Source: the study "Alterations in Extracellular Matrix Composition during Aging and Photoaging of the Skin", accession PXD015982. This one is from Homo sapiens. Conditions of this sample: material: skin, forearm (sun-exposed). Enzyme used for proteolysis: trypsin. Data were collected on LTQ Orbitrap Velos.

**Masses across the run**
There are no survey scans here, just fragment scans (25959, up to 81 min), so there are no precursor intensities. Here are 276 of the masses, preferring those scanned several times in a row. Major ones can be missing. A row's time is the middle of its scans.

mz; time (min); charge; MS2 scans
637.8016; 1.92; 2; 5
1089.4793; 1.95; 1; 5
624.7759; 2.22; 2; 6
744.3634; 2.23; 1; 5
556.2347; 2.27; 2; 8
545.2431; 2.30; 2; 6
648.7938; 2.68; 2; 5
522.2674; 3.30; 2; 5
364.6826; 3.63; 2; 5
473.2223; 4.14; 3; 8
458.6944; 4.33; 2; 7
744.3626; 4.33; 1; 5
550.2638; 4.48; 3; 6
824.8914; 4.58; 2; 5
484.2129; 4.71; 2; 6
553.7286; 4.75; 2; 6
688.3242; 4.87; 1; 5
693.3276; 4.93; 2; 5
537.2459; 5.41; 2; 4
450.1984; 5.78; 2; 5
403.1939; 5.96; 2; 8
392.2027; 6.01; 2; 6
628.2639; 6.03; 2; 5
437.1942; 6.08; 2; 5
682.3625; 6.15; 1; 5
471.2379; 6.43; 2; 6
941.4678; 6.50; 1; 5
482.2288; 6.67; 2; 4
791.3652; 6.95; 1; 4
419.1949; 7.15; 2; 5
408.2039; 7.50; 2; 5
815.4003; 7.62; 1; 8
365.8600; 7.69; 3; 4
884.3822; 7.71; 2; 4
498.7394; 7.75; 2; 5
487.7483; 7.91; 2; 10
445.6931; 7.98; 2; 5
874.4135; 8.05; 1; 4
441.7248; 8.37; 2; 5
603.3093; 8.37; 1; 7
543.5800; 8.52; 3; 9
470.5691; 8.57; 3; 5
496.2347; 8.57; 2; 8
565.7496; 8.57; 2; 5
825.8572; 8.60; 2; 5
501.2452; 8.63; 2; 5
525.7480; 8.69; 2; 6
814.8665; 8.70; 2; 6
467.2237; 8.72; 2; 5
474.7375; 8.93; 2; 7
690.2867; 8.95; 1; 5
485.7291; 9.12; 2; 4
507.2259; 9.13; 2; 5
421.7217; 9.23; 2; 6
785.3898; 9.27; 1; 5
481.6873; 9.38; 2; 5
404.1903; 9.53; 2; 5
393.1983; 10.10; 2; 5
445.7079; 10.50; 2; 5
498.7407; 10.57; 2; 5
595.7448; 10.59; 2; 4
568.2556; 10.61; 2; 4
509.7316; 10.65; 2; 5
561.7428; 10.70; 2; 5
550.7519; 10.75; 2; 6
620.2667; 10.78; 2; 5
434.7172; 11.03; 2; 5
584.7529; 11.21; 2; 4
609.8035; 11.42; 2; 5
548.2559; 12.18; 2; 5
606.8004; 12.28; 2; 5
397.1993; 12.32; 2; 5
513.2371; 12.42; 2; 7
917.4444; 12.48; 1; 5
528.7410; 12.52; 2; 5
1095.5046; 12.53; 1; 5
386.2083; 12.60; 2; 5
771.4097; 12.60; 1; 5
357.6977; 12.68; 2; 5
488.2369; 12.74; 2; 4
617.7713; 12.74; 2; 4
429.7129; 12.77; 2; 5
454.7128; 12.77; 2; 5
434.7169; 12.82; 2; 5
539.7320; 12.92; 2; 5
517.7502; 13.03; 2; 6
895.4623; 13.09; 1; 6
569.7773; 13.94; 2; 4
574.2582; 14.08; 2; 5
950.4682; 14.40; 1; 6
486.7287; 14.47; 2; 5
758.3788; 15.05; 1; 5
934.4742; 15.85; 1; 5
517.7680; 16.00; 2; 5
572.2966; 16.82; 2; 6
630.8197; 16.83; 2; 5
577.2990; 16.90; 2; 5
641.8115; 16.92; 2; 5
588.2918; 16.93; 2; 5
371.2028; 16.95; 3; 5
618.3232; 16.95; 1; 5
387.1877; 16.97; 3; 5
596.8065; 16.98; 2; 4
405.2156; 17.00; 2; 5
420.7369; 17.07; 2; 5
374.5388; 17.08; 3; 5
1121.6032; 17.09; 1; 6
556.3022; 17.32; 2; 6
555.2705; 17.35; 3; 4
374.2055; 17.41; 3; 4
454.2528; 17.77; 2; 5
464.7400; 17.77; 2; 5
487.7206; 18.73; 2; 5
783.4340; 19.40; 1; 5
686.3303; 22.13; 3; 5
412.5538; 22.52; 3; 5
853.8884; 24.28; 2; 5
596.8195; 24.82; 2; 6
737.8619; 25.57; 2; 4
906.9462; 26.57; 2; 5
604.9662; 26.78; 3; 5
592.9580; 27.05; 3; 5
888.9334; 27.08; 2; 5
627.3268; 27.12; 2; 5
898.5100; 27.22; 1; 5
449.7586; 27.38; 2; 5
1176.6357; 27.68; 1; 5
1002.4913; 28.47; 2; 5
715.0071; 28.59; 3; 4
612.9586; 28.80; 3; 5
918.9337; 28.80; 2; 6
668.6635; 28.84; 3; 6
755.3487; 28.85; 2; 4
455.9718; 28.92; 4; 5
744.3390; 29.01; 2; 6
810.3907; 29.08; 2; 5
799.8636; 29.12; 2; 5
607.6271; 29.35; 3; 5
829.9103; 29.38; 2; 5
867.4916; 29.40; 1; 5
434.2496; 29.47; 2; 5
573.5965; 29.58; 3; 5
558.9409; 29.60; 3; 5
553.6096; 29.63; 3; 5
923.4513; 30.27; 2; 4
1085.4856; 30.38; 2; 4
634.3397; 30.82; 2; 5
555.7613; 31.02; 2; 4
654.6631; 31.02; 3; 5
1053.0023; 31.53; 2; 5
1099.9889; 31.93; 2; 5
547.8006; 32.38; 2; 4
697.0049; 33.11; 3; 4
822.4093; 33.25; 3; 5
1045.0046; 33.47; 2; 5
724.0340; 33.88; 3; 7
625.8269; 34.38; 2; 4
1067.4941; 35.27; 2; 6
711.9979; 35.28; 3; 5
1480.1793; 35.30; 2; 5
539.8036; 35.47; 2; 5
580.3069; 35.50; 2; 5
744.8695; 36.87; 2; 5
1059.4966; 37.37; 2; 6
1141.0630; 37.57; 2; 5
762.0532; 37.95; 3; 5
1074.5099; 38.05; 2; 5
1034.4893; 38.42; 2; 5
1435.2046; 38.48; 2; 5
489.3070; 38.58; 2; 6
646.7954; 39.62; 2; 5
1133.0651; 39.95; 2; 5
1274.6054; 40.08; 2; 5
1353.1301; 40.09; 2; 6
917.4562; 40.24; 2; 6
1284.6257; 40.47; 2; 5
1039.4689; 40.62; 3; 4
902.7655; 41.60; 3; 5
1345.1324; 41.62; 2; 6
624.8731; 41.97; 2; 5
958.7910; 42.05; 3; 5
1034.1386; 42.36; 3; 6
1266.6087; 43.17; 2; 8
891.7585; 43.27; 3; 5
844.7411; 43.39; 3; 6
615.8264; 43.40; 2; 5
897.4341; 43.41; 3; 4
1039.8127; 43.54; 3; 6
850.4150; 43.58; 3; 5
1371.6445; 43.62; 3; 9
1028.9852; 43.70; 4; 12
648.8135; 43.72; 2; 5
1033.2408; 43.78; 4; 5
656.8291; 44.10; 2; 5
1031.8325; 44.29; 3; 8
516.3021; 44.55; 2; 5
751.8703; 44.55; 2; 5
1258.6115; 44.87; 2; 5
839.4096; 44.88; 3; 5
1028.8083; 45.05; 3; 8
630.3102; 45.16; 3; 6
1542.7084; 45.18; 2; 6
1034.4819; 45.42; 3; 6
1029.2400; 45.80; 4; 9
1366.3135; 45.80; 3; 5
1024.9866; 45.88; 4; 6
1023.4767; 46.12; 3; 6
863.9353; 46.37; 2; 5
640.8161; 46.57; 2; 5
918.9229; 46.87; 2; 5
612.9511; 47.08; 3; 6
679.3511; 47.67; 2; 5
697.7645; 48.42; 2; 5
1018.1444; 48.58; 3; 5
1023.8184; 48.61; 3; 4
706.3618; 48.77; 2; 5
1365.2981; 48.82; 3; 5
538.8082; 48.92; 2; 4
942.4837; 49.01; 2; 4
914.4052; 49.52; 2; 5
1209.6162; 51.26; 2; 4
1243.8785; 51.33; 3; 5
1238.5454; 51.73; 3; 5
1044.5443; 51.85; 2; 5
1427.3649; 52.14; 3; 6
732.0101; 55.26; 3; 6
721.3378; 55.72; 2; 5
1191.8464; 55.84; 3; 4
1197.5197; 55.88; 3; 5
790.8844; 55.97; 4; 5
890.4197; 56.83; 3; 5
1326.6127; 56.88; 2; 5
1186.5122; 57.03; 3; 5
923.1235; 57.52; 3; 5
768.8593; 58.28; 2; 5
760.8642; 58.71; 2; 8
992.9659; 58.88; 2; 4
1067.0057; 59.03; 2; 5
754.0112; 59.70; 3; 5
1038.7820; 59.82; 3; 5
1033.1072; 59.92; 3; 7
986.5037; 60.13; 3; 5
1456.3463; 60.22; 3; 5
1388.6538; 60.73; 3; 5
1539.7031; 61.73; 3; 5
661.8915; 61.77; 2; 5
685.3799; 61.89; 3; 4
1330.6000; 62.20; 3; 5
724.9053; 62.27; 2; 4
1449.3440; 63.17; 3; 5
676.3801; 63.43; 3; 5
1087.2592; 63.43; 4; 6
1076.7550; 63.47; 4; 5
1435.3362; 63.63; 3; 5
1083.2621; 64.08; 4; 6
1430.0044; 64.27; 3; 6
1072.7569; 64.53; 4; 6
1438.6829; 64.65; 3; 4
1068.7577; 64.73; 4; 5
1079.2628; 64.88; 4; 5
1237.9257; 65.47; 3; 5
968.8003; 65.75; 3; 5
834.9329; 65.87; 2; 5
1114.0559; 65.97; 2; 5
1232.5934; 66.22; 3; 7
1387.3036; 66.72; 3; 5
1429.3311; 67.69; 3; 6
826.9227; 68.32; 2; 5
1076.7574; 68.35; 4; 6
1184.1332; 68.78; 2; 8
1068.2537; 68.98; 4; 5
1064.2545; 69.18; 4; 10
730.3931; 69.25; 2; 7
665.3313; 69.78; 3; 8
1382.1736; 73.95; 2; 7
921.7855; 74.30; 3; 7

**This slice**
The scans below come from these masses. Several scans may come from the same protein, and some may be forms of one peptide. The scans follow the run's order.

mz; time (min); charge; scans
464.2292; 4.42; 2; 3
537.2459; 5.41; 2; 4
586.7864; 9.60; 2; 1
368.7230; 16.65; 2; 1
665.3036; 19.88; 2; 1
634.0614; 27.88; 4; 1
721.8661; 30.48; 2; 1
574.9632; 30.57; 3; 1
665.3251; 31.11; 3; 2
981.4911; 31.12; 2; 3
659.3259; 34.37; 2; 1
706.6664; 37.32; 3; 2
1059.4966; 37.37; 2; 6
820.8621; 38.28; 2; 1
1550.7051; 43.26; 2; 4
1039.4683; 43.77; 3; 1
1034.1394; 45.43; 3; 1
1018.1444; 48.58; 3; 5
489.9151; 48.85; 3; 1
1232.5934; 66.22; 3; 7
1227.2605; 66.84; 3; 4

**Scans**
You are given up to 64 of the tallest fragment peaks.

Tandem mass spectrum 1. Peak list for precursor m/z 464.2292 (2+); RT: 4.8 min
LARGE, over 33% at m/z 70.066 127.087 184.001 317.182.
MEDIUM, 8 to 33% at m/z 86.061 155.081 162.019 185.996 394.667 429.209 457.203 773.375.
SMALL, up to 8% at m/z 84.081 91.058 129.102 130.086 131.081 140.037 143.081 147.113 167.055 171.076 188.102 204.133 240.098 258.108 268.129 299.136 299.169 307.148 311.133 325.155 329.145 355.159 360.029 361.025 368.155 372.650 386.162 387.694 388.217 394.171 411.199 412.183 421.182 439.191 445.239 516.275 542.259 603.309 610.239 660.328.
Assignments: y1 +K (147.113), y2 +G (204.133), y3 +P(ox) (317.182), y4 +A (388.217), y5 +G (445.239), y6 +A (516.275), y7 +S (603.309), y8 +G (660.328), y9 +P(ox) (773.375), b2 +GP (155.081), b3 +P(ox) (268.129), b4 +G (325.155), b5 +S (412.183), y1-H2O (129.102), y1-NH3 (130.086), y3-H2O (299.169), b5-H2O (394.171), a2 (127.087), P(ox)G-CO internal (143.081), P(ox)G internal (171.076), P(ox)GS-H2O internal (240.098), P(ox)GS internal (258.108), GAP(ox)G internal (299.136), P(ox)GSA internal (329.145), PP(ox)GS internal (355.159), P(ox)GSAGA internal (457.203), Imm-P (70.066), Imm-K-NH3 (84.081)
Ranked matches:
1) GPP(ox)GSAGAP(ox)GK: 90%

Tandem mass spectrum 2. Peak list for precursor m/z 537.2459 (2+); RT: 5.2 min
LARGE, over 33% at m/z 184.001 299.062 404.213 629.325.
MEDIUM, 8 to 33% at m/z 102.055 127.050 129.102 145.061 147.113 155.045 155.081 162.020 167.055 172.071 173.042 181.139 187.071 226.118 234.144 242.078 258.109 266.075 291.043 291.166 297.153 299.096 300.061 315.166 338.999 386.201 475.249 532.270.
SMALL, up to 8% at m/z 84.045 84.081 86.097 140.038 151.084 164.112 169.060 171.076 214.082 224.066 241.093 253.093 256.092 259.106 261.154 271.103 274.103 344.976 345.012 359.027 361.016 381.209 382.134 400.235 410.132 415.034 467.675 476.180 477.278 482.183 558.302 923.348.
Assignments: y1 +K (147.113), y2 +S (234.144), y3 +G (291.166), y4 +P(ox) (404.213), y5 +A (475.249), y6 +G (532.270), y7 +P (629.325), y7(2+) (315.166), b2 +GN (172.071), b3 +S (259.106), y1-H2O (129.102), y4-H2O (386.201), b2-NH3 (155.045), b3-H2O (241.093), b3-NH3 (242.078), b4-NH3 (299.096), SG-H2O internal (127.050), SG internal (145.061), PG internal (155.081), GE-H2O internal (169.060), P(ox)G internal (171.076), GE internal (187.071), PGA internal (226.118), SGE-H2O internal (256.092), P(ox)GS internal (258.109), SGE internal (274.103), Imm-E-H2O (84.045), Imm-K-NH3 (84.081), Imm-E (102.055)
Ranked matches:
1) GNSGEPGAP(ox)GSK: 90%

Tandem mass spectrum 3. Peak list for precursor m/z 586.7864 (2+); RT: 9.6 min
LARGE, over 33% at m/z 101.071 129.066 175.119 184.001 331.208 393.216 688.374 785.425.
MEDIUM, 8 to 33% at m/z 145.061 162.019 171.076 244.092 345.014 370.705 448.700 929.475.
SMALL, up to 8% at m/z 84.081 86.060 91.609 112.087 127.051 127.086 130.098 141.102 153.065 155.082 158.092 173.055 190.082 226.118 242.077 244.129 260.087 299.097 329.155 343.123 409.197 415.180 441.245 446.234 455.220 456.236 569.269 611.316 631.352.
Assignments: y1 +R (175.119), y3 +GV (331.208), y4 +D (446.234), y5 +K(cam) (631.352), y6 +G (688.374), y7 +P (785.425), y7(2+) (393.216), y9 +GS (929.475), b2 +GA (129.066), b3 +D (244.092), y1-NH3 (158.092), y9-H2O(2+) (456.236), a2 (101.071), GS-H2O internal (127.051), PG-CO internal (127.086), GS internal (145.061), PG internal (155.082), DG internal (173.055), DGS-H2O internal (242.077), DGS internal (260.087), PGK(cam)D internal (455.220), PGK(cam)DGV internal (611.316), Imm-R-NH3 (112.087)
Ranked matches:
1) GADGSPGK(cam)DGVR: 75%

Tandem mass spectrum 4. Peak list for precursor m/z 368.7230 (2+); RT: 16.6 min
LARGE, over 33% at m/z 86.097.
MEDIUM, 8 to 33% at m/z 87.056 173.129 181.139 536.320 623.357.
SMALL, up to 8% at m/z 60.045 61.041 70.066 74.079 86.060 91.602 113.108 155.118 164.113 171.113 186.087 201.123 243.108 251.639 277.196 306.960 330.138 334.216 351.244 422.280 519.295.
Assignments: y1 +R(+6) (181.139), y4 +GLA (422.280), y5 +N (536.320), y6 +S (623.357), b2 +LS (201.123), y1-NH3 (164.113), y5-NH3 (519.295), a2 (173.129), GL internal (171.113), Imm-S (60.045), Imm-L/I (86.097), Imm-N (87.056)
Ranked matches:
1) LSNGLAR(+6): 98%

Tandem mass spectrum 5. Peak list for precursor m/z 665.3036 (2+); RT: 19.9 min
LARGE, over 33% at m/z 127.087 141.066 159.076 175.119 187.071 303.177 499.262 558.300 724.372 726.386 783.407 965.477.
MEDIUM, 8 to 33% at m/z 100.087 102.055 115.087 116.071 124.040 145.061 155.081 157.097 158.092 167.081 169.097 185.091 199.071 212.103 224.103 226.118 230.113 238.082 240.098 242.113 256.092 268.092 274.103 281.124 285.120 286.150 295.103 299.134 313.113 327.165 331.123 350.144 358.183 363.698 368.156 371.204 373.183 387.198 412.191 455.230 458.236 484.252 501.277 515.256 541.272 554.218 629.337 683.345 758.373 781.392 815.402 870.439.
Assignments: -
Ranked matches: unassigned

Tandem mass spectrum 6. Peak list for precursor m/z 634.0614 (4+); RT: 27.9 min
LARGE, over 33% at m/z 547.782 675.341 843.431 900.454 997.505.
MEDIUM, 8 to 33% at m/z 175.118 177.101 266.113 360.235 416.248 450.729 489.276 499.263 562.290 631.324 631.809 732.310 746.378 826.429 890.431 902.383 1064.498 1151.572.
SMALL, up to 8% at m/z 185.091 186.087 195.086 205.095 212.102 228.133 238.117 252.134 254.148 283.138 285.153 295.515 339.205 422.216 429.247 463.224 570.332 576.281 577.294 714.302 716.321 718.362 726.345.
Assignments: -
Ranked matches: no peptide assigned

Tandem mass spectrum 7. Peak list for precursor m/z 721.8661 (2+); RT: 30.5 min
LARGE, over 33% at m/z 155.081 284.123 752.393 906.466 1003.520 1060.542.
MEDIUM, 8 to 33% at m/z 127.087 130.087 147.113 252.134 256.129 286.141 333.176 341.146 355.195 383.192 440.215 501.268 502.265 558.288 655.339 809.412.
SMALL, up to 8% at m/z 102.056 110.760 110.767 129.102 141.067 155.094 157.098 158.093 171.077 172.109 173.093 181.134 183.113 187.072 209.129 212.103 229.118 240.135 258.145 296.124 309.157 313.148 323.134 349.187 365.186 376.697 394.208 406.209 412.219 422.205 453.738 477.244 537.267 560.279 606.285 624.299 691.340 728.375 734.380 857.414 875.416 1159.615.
Assignments: y1 +K (147.113), y3 +GE (333.176), y5 +PA (501.268), y6 +G (558.288), y7 +P (655.339), y8 +P (752.393), y8(2+) (376.697), y9 +G (809.412), y10 +P (906.466), y10(2+) (453.738), y11 +P (1003.520), y11(2+) (502.265), y12 +G (1060.542), y13 +V (1159.615), b2 +PG (155.081), b3 +E (284.123), b4 +V (383.192), b5 +G (440.215), b6 +P (537.267), b8 +PG (691.340), y1-H2O (129.102), y1-NH3 (130.087), y2-H2O (258.145), y8-H2O (734.380), b4-H2O (365.186), b5-H2O (422.205), a2 (127.087), a3 (256.129), a4 (355.195), a5 (412.219), VG internal (157.098), GE internal (187.072), EV internal (229.118), GPP internal (252.134), GEV internal (286.141), GPPG internal (309.157), PPGP internal (349.187), PGPPG internal (406.209), PPGPAG internal (477.244), Imm-E (102.056)
Ranked matches:
1) PGEVGPPGPPGPAGEK: 99%

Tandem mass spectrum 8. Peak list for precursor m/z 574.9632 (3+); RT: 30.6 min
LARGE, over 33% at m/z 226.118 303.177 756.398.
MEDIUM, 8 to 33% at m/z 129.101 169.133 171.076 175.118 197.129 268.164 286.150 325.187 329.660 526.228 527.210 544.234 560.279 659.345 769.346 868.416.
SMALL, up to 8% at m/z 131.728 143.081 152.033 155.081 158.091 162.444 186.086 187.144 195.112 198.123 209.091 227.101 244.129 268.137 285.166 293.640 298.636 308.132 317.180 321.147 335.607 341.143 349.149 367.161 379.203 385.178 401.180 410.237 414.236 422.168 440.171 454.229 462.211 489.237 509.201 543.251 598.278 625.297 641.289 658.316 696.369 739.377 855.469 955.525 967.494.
Assignments: y1 +R (175.118), y2 +Q (303.177), y4 +AD (489.237), y5 +A (560.279), y6 +V (659.345), y7 +P (756.398), y8 +V (855.469), b2 +DK (244.129), b5 +DGQ (544.234), b6 +P (641.289), b6(2+) (321.147), b7 +Q (769.346), b7(2+) (385.178), b8 +V (868.416), b9 +V (967.494), y1-NH3 (158.091), y2-H2O (285.166), y2-NH3 (286.150), y3-NH3 (401.180), y5-NH3 (543.251), y7-NH3 (739.377), b2-H2O (226.118), b2-NH3 (227.101), b3-H2O (341.143), b3-H2O(2+) (171.076), b5-H2O (526.228), b5-NH3 (527.210), AA internal (143.081), VP-CO internal (169.133), GQ internal (186.086), VP internal (197.129), PVA internal (268.164), PQV internal (325.187), PVAAD internal (454.229)
Ranked matches:
1) DKDGQPQVVPVAADQR: 99%

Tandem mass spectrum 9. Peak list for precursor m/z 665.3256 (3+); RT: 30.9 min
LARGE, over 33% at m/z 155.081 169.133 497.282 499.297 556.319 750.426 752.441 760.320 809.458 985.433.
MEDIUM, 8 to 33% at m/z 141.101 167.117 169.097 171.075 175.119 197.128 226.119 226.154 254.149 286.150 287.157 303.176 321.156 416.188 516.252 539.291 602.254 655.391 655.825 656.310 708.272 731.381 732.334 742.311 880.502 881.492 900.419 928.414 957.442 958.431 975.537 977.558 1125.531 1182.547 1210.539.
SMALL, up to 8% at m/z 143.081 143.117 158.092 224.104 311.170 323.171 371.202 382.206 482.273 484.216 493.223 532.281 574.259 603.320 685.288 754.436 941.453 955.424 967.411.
Assignments: -
Ranked matches: unassigned

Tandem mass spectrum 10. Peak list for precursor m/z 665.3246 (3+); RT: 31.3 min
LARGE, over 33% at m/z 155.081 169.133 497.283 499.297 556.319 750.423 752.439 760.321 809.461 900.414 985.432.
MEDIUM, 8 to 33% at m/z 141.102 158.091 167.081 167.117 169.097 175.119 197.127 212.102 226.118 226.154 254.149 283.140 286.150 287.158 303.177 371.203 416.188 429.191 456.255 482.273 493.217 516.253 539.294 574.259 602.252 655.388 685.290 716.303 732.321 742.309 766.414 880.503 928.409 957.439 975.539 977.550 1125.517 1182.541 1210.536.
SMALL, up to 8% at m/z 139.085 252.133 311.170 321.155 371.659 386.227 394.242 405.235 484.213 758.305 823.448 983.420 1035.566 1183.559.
Assignments: -
Ranked matches: no peptide assigned

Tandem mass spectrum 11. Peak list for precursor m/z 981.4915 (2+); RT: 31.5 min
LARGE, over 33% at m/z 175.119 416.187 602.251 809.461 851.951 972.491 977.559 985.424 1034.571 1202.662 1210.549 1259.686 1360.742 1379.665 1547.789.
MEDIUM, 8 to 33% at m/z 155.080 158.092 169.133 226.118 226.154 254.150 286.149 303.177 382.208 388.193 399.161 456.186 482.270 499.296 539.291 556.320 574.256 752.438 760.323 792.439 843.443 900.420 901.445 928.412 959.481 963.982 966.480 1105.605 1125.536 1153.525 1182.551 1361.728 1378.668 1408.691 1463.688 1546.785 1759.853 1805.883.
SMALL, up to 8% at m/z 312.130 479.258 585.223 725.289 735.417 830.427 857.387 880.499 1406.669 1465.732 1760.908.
Assignments: y1 +R (175.119), y3 +GA (303.177), y5 +PV (499.296), y6 +G (556.320), y8 +PV (752.438), y9 +G (809.461), y10 +A (880.499), y11 +P (977.559), y12 +G (1034.571), y13 +A (1105.605), y14 +P (1202.662), y15 +G (1259.686), y16 +T (1360.742), y18 +GE (1546.785), y19(2+) +R (851.951), b4 (416.187), b6 +GE (602.251), b8 +TG (760.323), b9 +P (857.387), b10 +A (928.412), b11 +G (985.424), b13 +PA (1153.525), b14 +G (1210.549), b16 +PV (1406.669), b17 +G (1463.688), y1-NH3 (158.092), y3-NH3 (286.149), y5-NH3 (482.270), y6-NH3 (539.291), y8-NH3 (735.417), y9-NH3 (792.439), y19-NH3(2+) (843.443), b4-NH3 (399.161), b5-NH3 (456.186), b6-NH3 (585.223), a4 (388.193), a6 (574.256), a10 (900.420), a14 (1182.551), a16 (1378.668), p-H2O(2+) (972.491), GP internal (155.080), GPA internal (226.118), GPV internal (254.150), PAGPVG internal (479.258), a16 M+1 (1379.665), y18 M+1 (1547.789)
Ranked matches:
1) SGDRGETGPAGPAGPVGPVGAR: 99%

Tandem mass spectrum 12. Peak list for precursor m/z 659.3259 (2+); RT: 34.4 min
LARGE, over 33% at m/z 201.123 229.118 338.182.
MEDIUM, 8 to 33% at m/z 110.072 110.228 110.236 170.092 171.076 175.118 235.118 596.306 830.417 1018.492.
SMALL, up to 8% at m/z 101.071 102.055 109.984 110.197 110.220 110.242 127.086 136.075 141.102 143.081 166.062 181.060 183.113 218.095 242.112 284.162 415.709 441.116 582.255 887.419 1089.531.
Assignments: y1 +R (175.118), y2 +Y (338.182), y6 (830.417), y6(2+) (415.709), y8 +ST (1018.492), y9 +A (1089.531), b2 +DI (229.118), a2 (201.123), Imm-E (102.055), Imm-H (110.072), Imm-Y (136.075)
Ranked matches:
1) DIASTP(ox)HELYR: 35%
2) DIASTPH(ox)ELYR: 5%
Positional isomers that this scan does not fully resolve.

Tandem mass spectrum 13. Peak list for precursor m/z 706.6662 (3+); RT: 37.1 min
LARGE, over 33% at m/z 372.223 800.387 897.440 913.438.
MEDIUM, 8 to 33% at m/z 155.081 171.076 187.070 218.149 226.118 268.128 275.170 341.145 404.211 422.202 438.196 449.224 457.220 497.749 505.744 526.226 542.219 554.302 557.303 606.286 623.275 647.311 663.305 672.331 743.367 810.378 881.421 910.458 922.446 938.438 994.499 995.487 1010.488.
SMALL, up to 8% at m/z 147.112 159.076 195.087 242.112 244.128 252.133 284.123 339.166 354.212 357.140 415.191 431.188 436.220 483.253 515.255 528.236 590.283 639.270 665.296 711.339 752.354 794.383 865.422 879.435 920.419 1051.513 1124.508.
Assignments: y1 +K (147.112), y2 +A (218.149), y3 +G (275.170), y4 +P (372.223), y6 +GQ (557.303), y7 +D (672.331), y8 +A (743.367), y9 +G (800.387), y10 +P (897.440), y10(2+) (449.224), y11 +P (994.499), y11(2+) (497.749), y12 +G (1051.513), y20(2+) (881.421), b2 +GE (187.070), b4 +P(ox)G (357.140), b13 (1124.508), y4-H2O (354.212), y5-NH3 (483.253), y10-H2O (879.435), a2 (159.076), GP internal (155.081), P(ox)G internal (171.076), QP internal (226.118), GPP internal (252.133), P(ox)GP internal (268.128), P(ox)GPA internal (339.166), PGAD internal (341.145), PP(ox)GPA internal (436.220), P(ox)GPP(ox)G internal (438.196), PGADGQ internal (526.226)
Ranked matches:
1) GEP(ox)GPP(ox)GPAGFAGPPGADGQPGAK: 45%
2) GEPGPP(ox)GP(ox)AGFAGPPGADGQPGAK: 15%
Positional isomers that this scan does not fully resolve.

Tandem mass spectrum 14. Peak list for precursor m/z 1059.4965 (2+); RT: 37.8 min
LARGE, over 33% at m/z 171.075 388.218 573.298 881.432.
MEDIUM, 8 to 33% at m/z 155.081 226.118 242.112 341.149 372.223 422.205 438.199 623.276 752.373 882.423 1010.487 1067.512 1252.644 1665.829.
Assignments: y4 (388.218), y6 +GQ (573.298), y11 (1010.487), y12 +G (1067.512), b4 (341.149), b5 +P (438.199), PG internal (155.081), P(ox)G internal (171.075), GPA internal (226.118), QP(ox) internal (242.112), PGPP(ox)G internal (422.205)
Ranked matches:
1) GEPGPP(ox)GPAGFAGPPGADGQP(ox)GAK: 25%
2) GEP(ox)GPPGPAGFAGPPGADGQP(ox)GAK: 10%
Positional isomers that this scan does not fully resolve.

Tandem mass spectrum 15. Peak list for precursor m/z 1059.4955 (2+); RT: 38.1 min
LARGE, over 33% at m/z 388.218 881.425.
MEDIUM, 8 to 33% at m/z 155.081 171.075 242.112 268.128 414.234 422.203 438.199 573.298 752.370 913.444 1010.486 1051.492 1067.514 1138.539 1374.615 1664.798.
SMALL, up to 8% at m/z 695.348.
Assignments: y4 (388.218), y6 +GQ (573.298), y10 (913.444), y11 +P (1010.486), y12 +G (1067.514), y13 +A (1138.539), y19 (1664.798), y20(2+) +P (881.425), b12 (1051.492), GP internal (155.081), P(ox)G internal (171.075), QP(ox) internal (242.112), P(ox)GP internal (268.128), P(ox)GPPG internal (422.203), PPGAD internal (438.199)
Ranked matches:
1) GEP(ox)GPPGPAGFAGPPGADGQP(ox)GAK: 35%

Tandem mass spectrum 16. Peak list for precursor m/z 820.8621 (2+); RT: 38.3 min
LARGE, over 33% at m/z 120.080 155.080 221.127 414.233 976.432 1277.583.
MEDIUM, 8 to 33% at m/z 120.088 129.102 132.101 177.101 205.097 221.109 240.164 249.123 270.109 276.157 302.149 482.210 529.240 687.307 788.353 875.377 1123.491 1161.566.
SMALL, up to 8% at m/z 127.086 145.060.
Assignments: -
Ranked matches: not identified

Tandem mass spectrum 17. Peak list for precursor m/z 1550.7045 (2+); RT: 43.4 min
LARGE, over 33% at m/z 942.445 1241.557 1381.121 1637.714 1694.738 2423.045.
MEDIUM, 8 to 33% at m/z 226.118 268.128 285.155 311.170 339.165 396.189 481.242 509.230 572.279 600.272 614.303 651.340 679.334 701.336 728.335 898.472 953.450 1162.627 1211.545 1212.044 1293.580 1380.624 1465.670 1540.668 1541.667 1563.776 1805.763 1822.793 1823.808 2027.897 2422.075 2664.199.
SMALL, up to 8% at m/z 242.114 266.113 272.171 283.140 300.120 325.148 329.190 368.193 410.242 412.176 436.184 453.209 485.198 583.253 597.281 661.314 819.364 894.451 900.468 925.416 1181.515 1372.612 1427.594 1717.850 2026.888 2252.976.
Assignments: y2 +PR (272.171), y3 +G (329.190), y6 +GPM (614.303), y7 +S (701.336), y10 +P(ox)GA (942.445), y13 +P(ox)GE (1241.557), y16 +P(ox)GE (1540.668), y17 +P (1637.714), y17(2+) (819.364), y18 +G (1694.738), y19 +Q (1822.793), y21 +GF (2026.888), y25 (2422.075), y25(2+) (1211.545), y29(2+) (1380.624), y31(2+) +P(ox)G (1465.670), b8 (679.334), y6-NH3 (597.281), y10-NH3 (925.416), y19-NH3 (1805.763), a8 (651.340), PQ internal (226.118), P(ox)GA internal (242.114), P(ox)GP internal (268.128), GPQ internal (283.140), P(ox)GE internal (300.120), GPP(ox)G internal (325.148), PP(ox)GA internal (339.165), P(ox)GPQ internal (396.189), P(ox)GPQG internal (453.209), P(ox)GPQGF internal (600.272), y25(2+) M+1 (1212.044), y29(2+) M+1 (1381.121), y16 M+1 (1541.667), y19 M+1 (1823.808), y21 M+1 (2027.897)
Ranked matches:
1) GLP(ox)GPP(ox)GAP(ox)GPQGFQGPP(ox)GEP(ox)GEP(ox)GASGPMGPR: 35%

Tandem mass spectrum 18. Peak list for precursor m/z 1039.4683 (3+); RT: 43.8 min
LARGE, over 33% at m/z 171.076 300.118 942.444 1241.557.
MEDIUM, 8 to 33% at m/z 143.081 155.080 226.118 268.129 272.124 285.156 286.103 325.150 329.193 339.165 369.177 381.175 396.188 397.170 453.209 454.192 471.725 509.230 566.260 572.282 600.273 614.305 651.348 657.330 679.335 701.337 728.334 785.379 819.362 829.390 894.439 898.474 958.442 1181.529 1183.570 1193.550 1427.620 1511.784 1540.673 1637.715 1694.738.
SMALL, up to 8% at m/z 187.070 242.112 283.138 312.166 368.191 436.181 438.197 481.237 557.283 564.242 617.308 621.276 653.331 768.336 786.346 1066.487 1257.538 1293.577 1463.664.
Assignments: y3 +GPR (329.193), y5 +PM (557.283), y6 +G (614.305), y7 +S (701.337), y9 +GA (829.390), y10 +P(ox) (942.444), y10(2+) (471.725), y13 +P(ox)GE (1241.557), y13(2+) (621.276), y15 +GE (1427.620), y16 +P(ox) (1540.673), y17 +P (1637.715), y17(2+) (819.362), y18 +G (1694.738), b8 (679.335), y3-NH3 (312.166), a8 (651.348), PGA internal (226.118), GAP(ox) internal (242.112), GP(ox)P internal (268.129), QGP internal (283.138), P(ox)GE internal (300.118), GP(ox)PG internal (325.150), P(ox)PGA internal (339.165), P(ox)GP(ox)P internal (381.175), QGPP(ox) internal (396.188), PP(ox)GE internal (397.170), P(ox)GP(ox)PG internal (438.197), P(ox)GP(ox)PGA internal (509.230)
Ranked matches:
1) GLP(ox)GP(ox)PGAP(ox)GP(ox)QGFQGPP(ox)GEP(ox)GEP(ox)GASGPMGPR: 40%

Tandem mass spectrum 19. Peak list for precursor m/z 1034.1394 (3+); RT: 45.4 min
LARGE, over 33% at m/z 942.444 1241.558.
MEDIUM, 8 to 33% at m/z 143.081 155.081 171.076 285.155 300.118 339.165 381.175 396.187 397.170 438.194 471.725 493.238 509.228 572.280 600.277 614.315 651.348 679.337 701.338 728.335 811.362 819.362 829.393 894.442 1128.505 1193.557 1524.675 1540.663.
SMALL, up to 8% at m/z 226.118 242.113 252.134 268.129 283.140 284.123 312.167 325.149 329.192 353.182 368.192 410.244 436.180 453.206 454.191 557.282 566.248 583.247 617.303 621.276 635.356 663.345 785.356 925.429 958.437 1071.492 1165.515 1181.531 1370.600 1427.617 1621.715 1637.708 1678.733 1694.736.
Assignments: y3 +GPR (329.192), y5 +PM (557.282), y6 +G (614.315), y7 +S (701.338), y9 +GA (829.393), y10 +P(ox) (942.444), y10(2+) (471.725), y11 +E (1071.492), y12 +G (1128.505), y13 +P(ox) (1241.558), y13(2+) (621.276), y14 +E (1370.600), y15 +G (1427.617), y16 +P (1524.675), y17 +P(ox) (1637.708), y17(2+) (819.362), y18 +G (1694.736), b8 (679.337), y3-NH3 (312.167), y10-NH3 (925.429), a8 (651.348), P(ox)G-CO internal (143.081), GP internal (155.081), P(ox)G internal (171.076), PQ internal (226.118), P(ox)GA internal (242.113), P(ox)GP internal (268.129), GPQ internal (283.140), PGE internal (284.123), GEP(ox) internal (300.118), GPP(ox)G internal (325.149), PP(ox)GA internal (339.165), P(ox)GPP(ox) internal (381.175), P(ox)GPQ internal (396.187), P(ox)PGE internal (397.170), P(ox)GPP(ox)G internal (438.194), P(ox)GPQG internal (453.206), PGEP(ox)G internal (454.191), P(ox)GPQGF internal (600.277)
Ranked matches:
1) GLP(ox)GPP(ox)GAP(ox)GPQGFQGP(ox)PGEP(ox)GEP(ox)GASGPMGPR: 30%

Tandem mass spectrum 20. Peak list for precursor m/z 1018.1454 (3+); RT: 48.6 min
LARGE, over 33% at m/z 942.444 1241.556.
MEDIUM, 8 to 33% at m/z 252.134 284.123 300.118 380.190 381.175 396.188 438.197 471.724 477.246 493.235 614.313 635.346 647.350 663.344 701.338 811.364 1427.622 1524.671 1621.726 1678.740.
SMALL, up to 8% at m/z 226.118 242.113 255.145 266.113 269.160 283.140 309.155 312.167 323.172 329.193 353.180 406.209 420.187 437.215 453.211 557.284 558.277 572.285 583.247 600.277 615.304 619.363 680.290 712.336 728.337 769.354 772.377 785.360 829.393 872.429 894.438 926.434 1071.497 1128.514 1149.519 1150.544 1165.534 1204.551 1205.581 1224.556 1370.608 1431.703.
Assignments: y3 +GPR (329.193), y5 +PM (557.284), y6 +G (614.313), y7 +S (701.338), y8 +A (772.377), y9 +G (829.393), y10 +P(ox) (942.444), y10(2+) (471.724), y11 +E (1071.497), y12 +G (1128.514), y13 +P(ox) (1241.556), y14 +E (1370.608), y15 +G (1427.622), y16 +P (1524.671), y17 +P (1621.726), y17(2+) (811.364), y18 +G (1678.740), b8 (663.344), b16 (1431.703), y2-NH3 (255.145), y3-NH3 (312.167), b4-H2O (323.172), a8 (635.346), PQ internal (226.118), P(ox)GA internal (242.113), GPP internal (252.134), PGE-H2O internal (266.113), GPQ internal (283.140), PGE internal (284.123), GEP(ox) internal (300.118), GPPG internal (309.155), PGPQ internal (380.190), PPGE internal (381.175), PGPQG internal (437.215), PPGAPG internal (477.246)
Ranked matches:
1) GLP(ox)GPPGAPGPQGFQGPPGEP(ox)GEP(ox)GASGPMGPR: 50%
2) GLPGPPGAP(ox)GPQGFQGPPGEP(ox)GEP(ox)GASGPMGPR: 10%
3) GLPGPP(ox)GAPGPQGFQGPPGEP(ox)GEP(ox)GASGPMGPR: 10%
Positional isomers that this scan does not fully resolve.

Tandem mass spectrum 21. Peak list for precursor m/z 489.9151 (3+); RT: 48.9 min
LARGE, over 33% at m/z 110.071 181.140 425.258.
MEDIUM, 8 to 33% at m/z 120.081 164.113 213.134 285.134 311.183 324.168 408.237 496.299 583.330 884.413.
Assignments: y6 (583.330), b3 +RGP (311.183), b5 +KG (496.299), b9 (884.413)
Ranked matches:
1) RGPKGDSGEQGPPGK at M+1: 30%

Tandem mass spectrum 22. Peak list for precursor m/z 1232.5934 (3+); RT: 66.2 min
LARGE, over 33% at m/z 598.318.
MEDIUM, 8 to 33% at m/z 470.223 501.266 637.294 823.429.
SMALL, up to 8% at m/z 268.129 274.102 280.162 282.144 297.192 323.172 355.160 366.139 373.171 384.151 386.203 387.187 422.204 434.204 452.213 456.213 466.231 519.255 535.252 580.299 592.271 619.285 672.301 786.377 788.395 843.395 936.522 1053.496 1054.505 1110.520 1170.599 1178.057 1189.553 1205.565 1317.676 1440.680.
Assignments: y4 (501.266), y5 +P (598.318), y7 +PQ (823.429), y8 +L (936.522), y10 +SF (1170.599), y11 +F (1317.676), b3 +TGD (274.102), b14 (1189.553), b17 +PPG (1440.680), y3-H2O (386.203), y3-NH3 (387.187), y5-H2O (580.299), b5-H2O (384.151), b8-H2O (637.294), P(ox)GP internal (268.129), PPS internal (282.144), PQP internal (323.172), PQE internal (355.160), P(ox)GPPG internal (422.204), PPQE internal (452.213), P(ox)GPPGP internal (519.255), P(ox)P(ox)GPPG internal (535.252)
Ranked matches:
1) TGDAGPVGP(ox)P(ox)GPPGPPGP(ox)PGPPSAGFDFSFLPQPPQEK: 15%
2) TGDAGPVGP(ox)PGPP(ox)GPPGP(ox)PGPPSAGFDFSFLPQPPQEK: 15%
Positional isomers that this scan does not fully resolve.

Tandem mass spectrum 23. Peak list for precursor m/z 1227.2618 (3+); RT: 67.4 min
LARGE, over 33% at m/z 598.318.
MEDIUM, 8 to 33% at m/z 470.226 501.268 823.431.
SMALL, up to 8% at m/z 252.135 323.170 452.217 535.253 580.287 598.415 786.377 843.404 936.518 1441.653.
Assignments: -
Ranked matches: not identified

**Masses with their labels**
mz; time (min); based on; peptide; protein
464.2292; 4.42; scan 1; GPP(ox)GSAGAP(ox)GK; COL1A1
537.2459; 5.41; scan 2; GNSGEPGAP(ox)GSK; COL1A1
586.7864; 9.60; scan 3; GADGSPGK(cam)DGVR (uncertain); COL1A1, if the peptide is right
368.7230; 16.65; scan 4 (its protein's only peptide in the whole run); LSNGLAR(+6); DBN1 (rests on one peptide)
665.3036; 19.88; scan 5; no label; -
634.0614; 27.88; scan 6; no label; -
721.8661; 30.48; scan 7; PGEVGPPGPPGPAGEK; COL1A1
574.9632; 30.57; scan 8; DKDGQPQVVPVAADQR; TNXB
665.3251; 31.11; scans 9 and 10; no label; -
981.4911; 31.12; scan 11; SGDRGETGPAGPAGPVGPVGAR; COL1A1
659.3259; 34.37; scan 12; DIASTP(ox)HELYR (only a guess); COL6A2, if the peptide is right
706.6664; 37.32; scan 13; GEP(ox)GPP(ox)GPAGFAGPPGADGQPGAK (only a guess); COL1A1, if the peptide is right
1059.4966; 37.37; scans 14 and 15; GEP(ox)GPPGPAGFAGPPGADGQP(ox)GAK (only a guess); COL1A1, if the peptide is right
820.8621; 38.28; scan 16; no label; -
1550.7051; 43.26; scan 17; GLP(ox)GPP(ox)GAP(ox)GPQGFQGPP(ox)GEP(ox)GEP(ox)GASGPMGPR (only a guess); COL1A1, if the peptide is right
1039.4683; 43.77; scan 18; GLP(ox)GP(ox)PGAP(ox)GP(ox)QGFQGPP(ox)GEP(ox)GEP(ox)GASGPMGPR (only a guess); COL1A1, if the peptide is right
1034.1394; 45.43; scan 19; GLP(ox)GPP(ox)GAP(ox)GPQGFQGP(ox)PGEP(ox)GEP(ox)GASGPMGPR (only a guess); COL1A1, if the peptide is right
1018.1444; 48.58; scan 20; GLP(ox)GPPGAPGPQGFQGPPGEP(ox)GEP(ox)GASGPMGPR (uncertain); COL1A1, if the peptide is right
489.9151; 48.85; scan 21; RGPKGDSGEQGPPGK at M+1 (only a guess); COL7A1, if the peptide is right
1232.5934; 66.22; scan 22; TGDAGPVGP(ox)P(ox)GPPGPPGP(ox)PGPPSAGFDFSFLPQPPQEK (only a guess); COL1A1, if the peptide is right
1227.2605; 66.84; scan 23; no label; -

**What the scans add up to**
- Scans 1, 2, 7 and 11: 4 peptides of Collagen alpha-1(I) chain (COL1A1, P02452). These scans cover residues 431-442, 919-934, 1063-1084 and 1142-1152 of its 1464 residues. Scans 3, 13, 14, 15, 17, 18, 19, 20 and 22 may belong here too.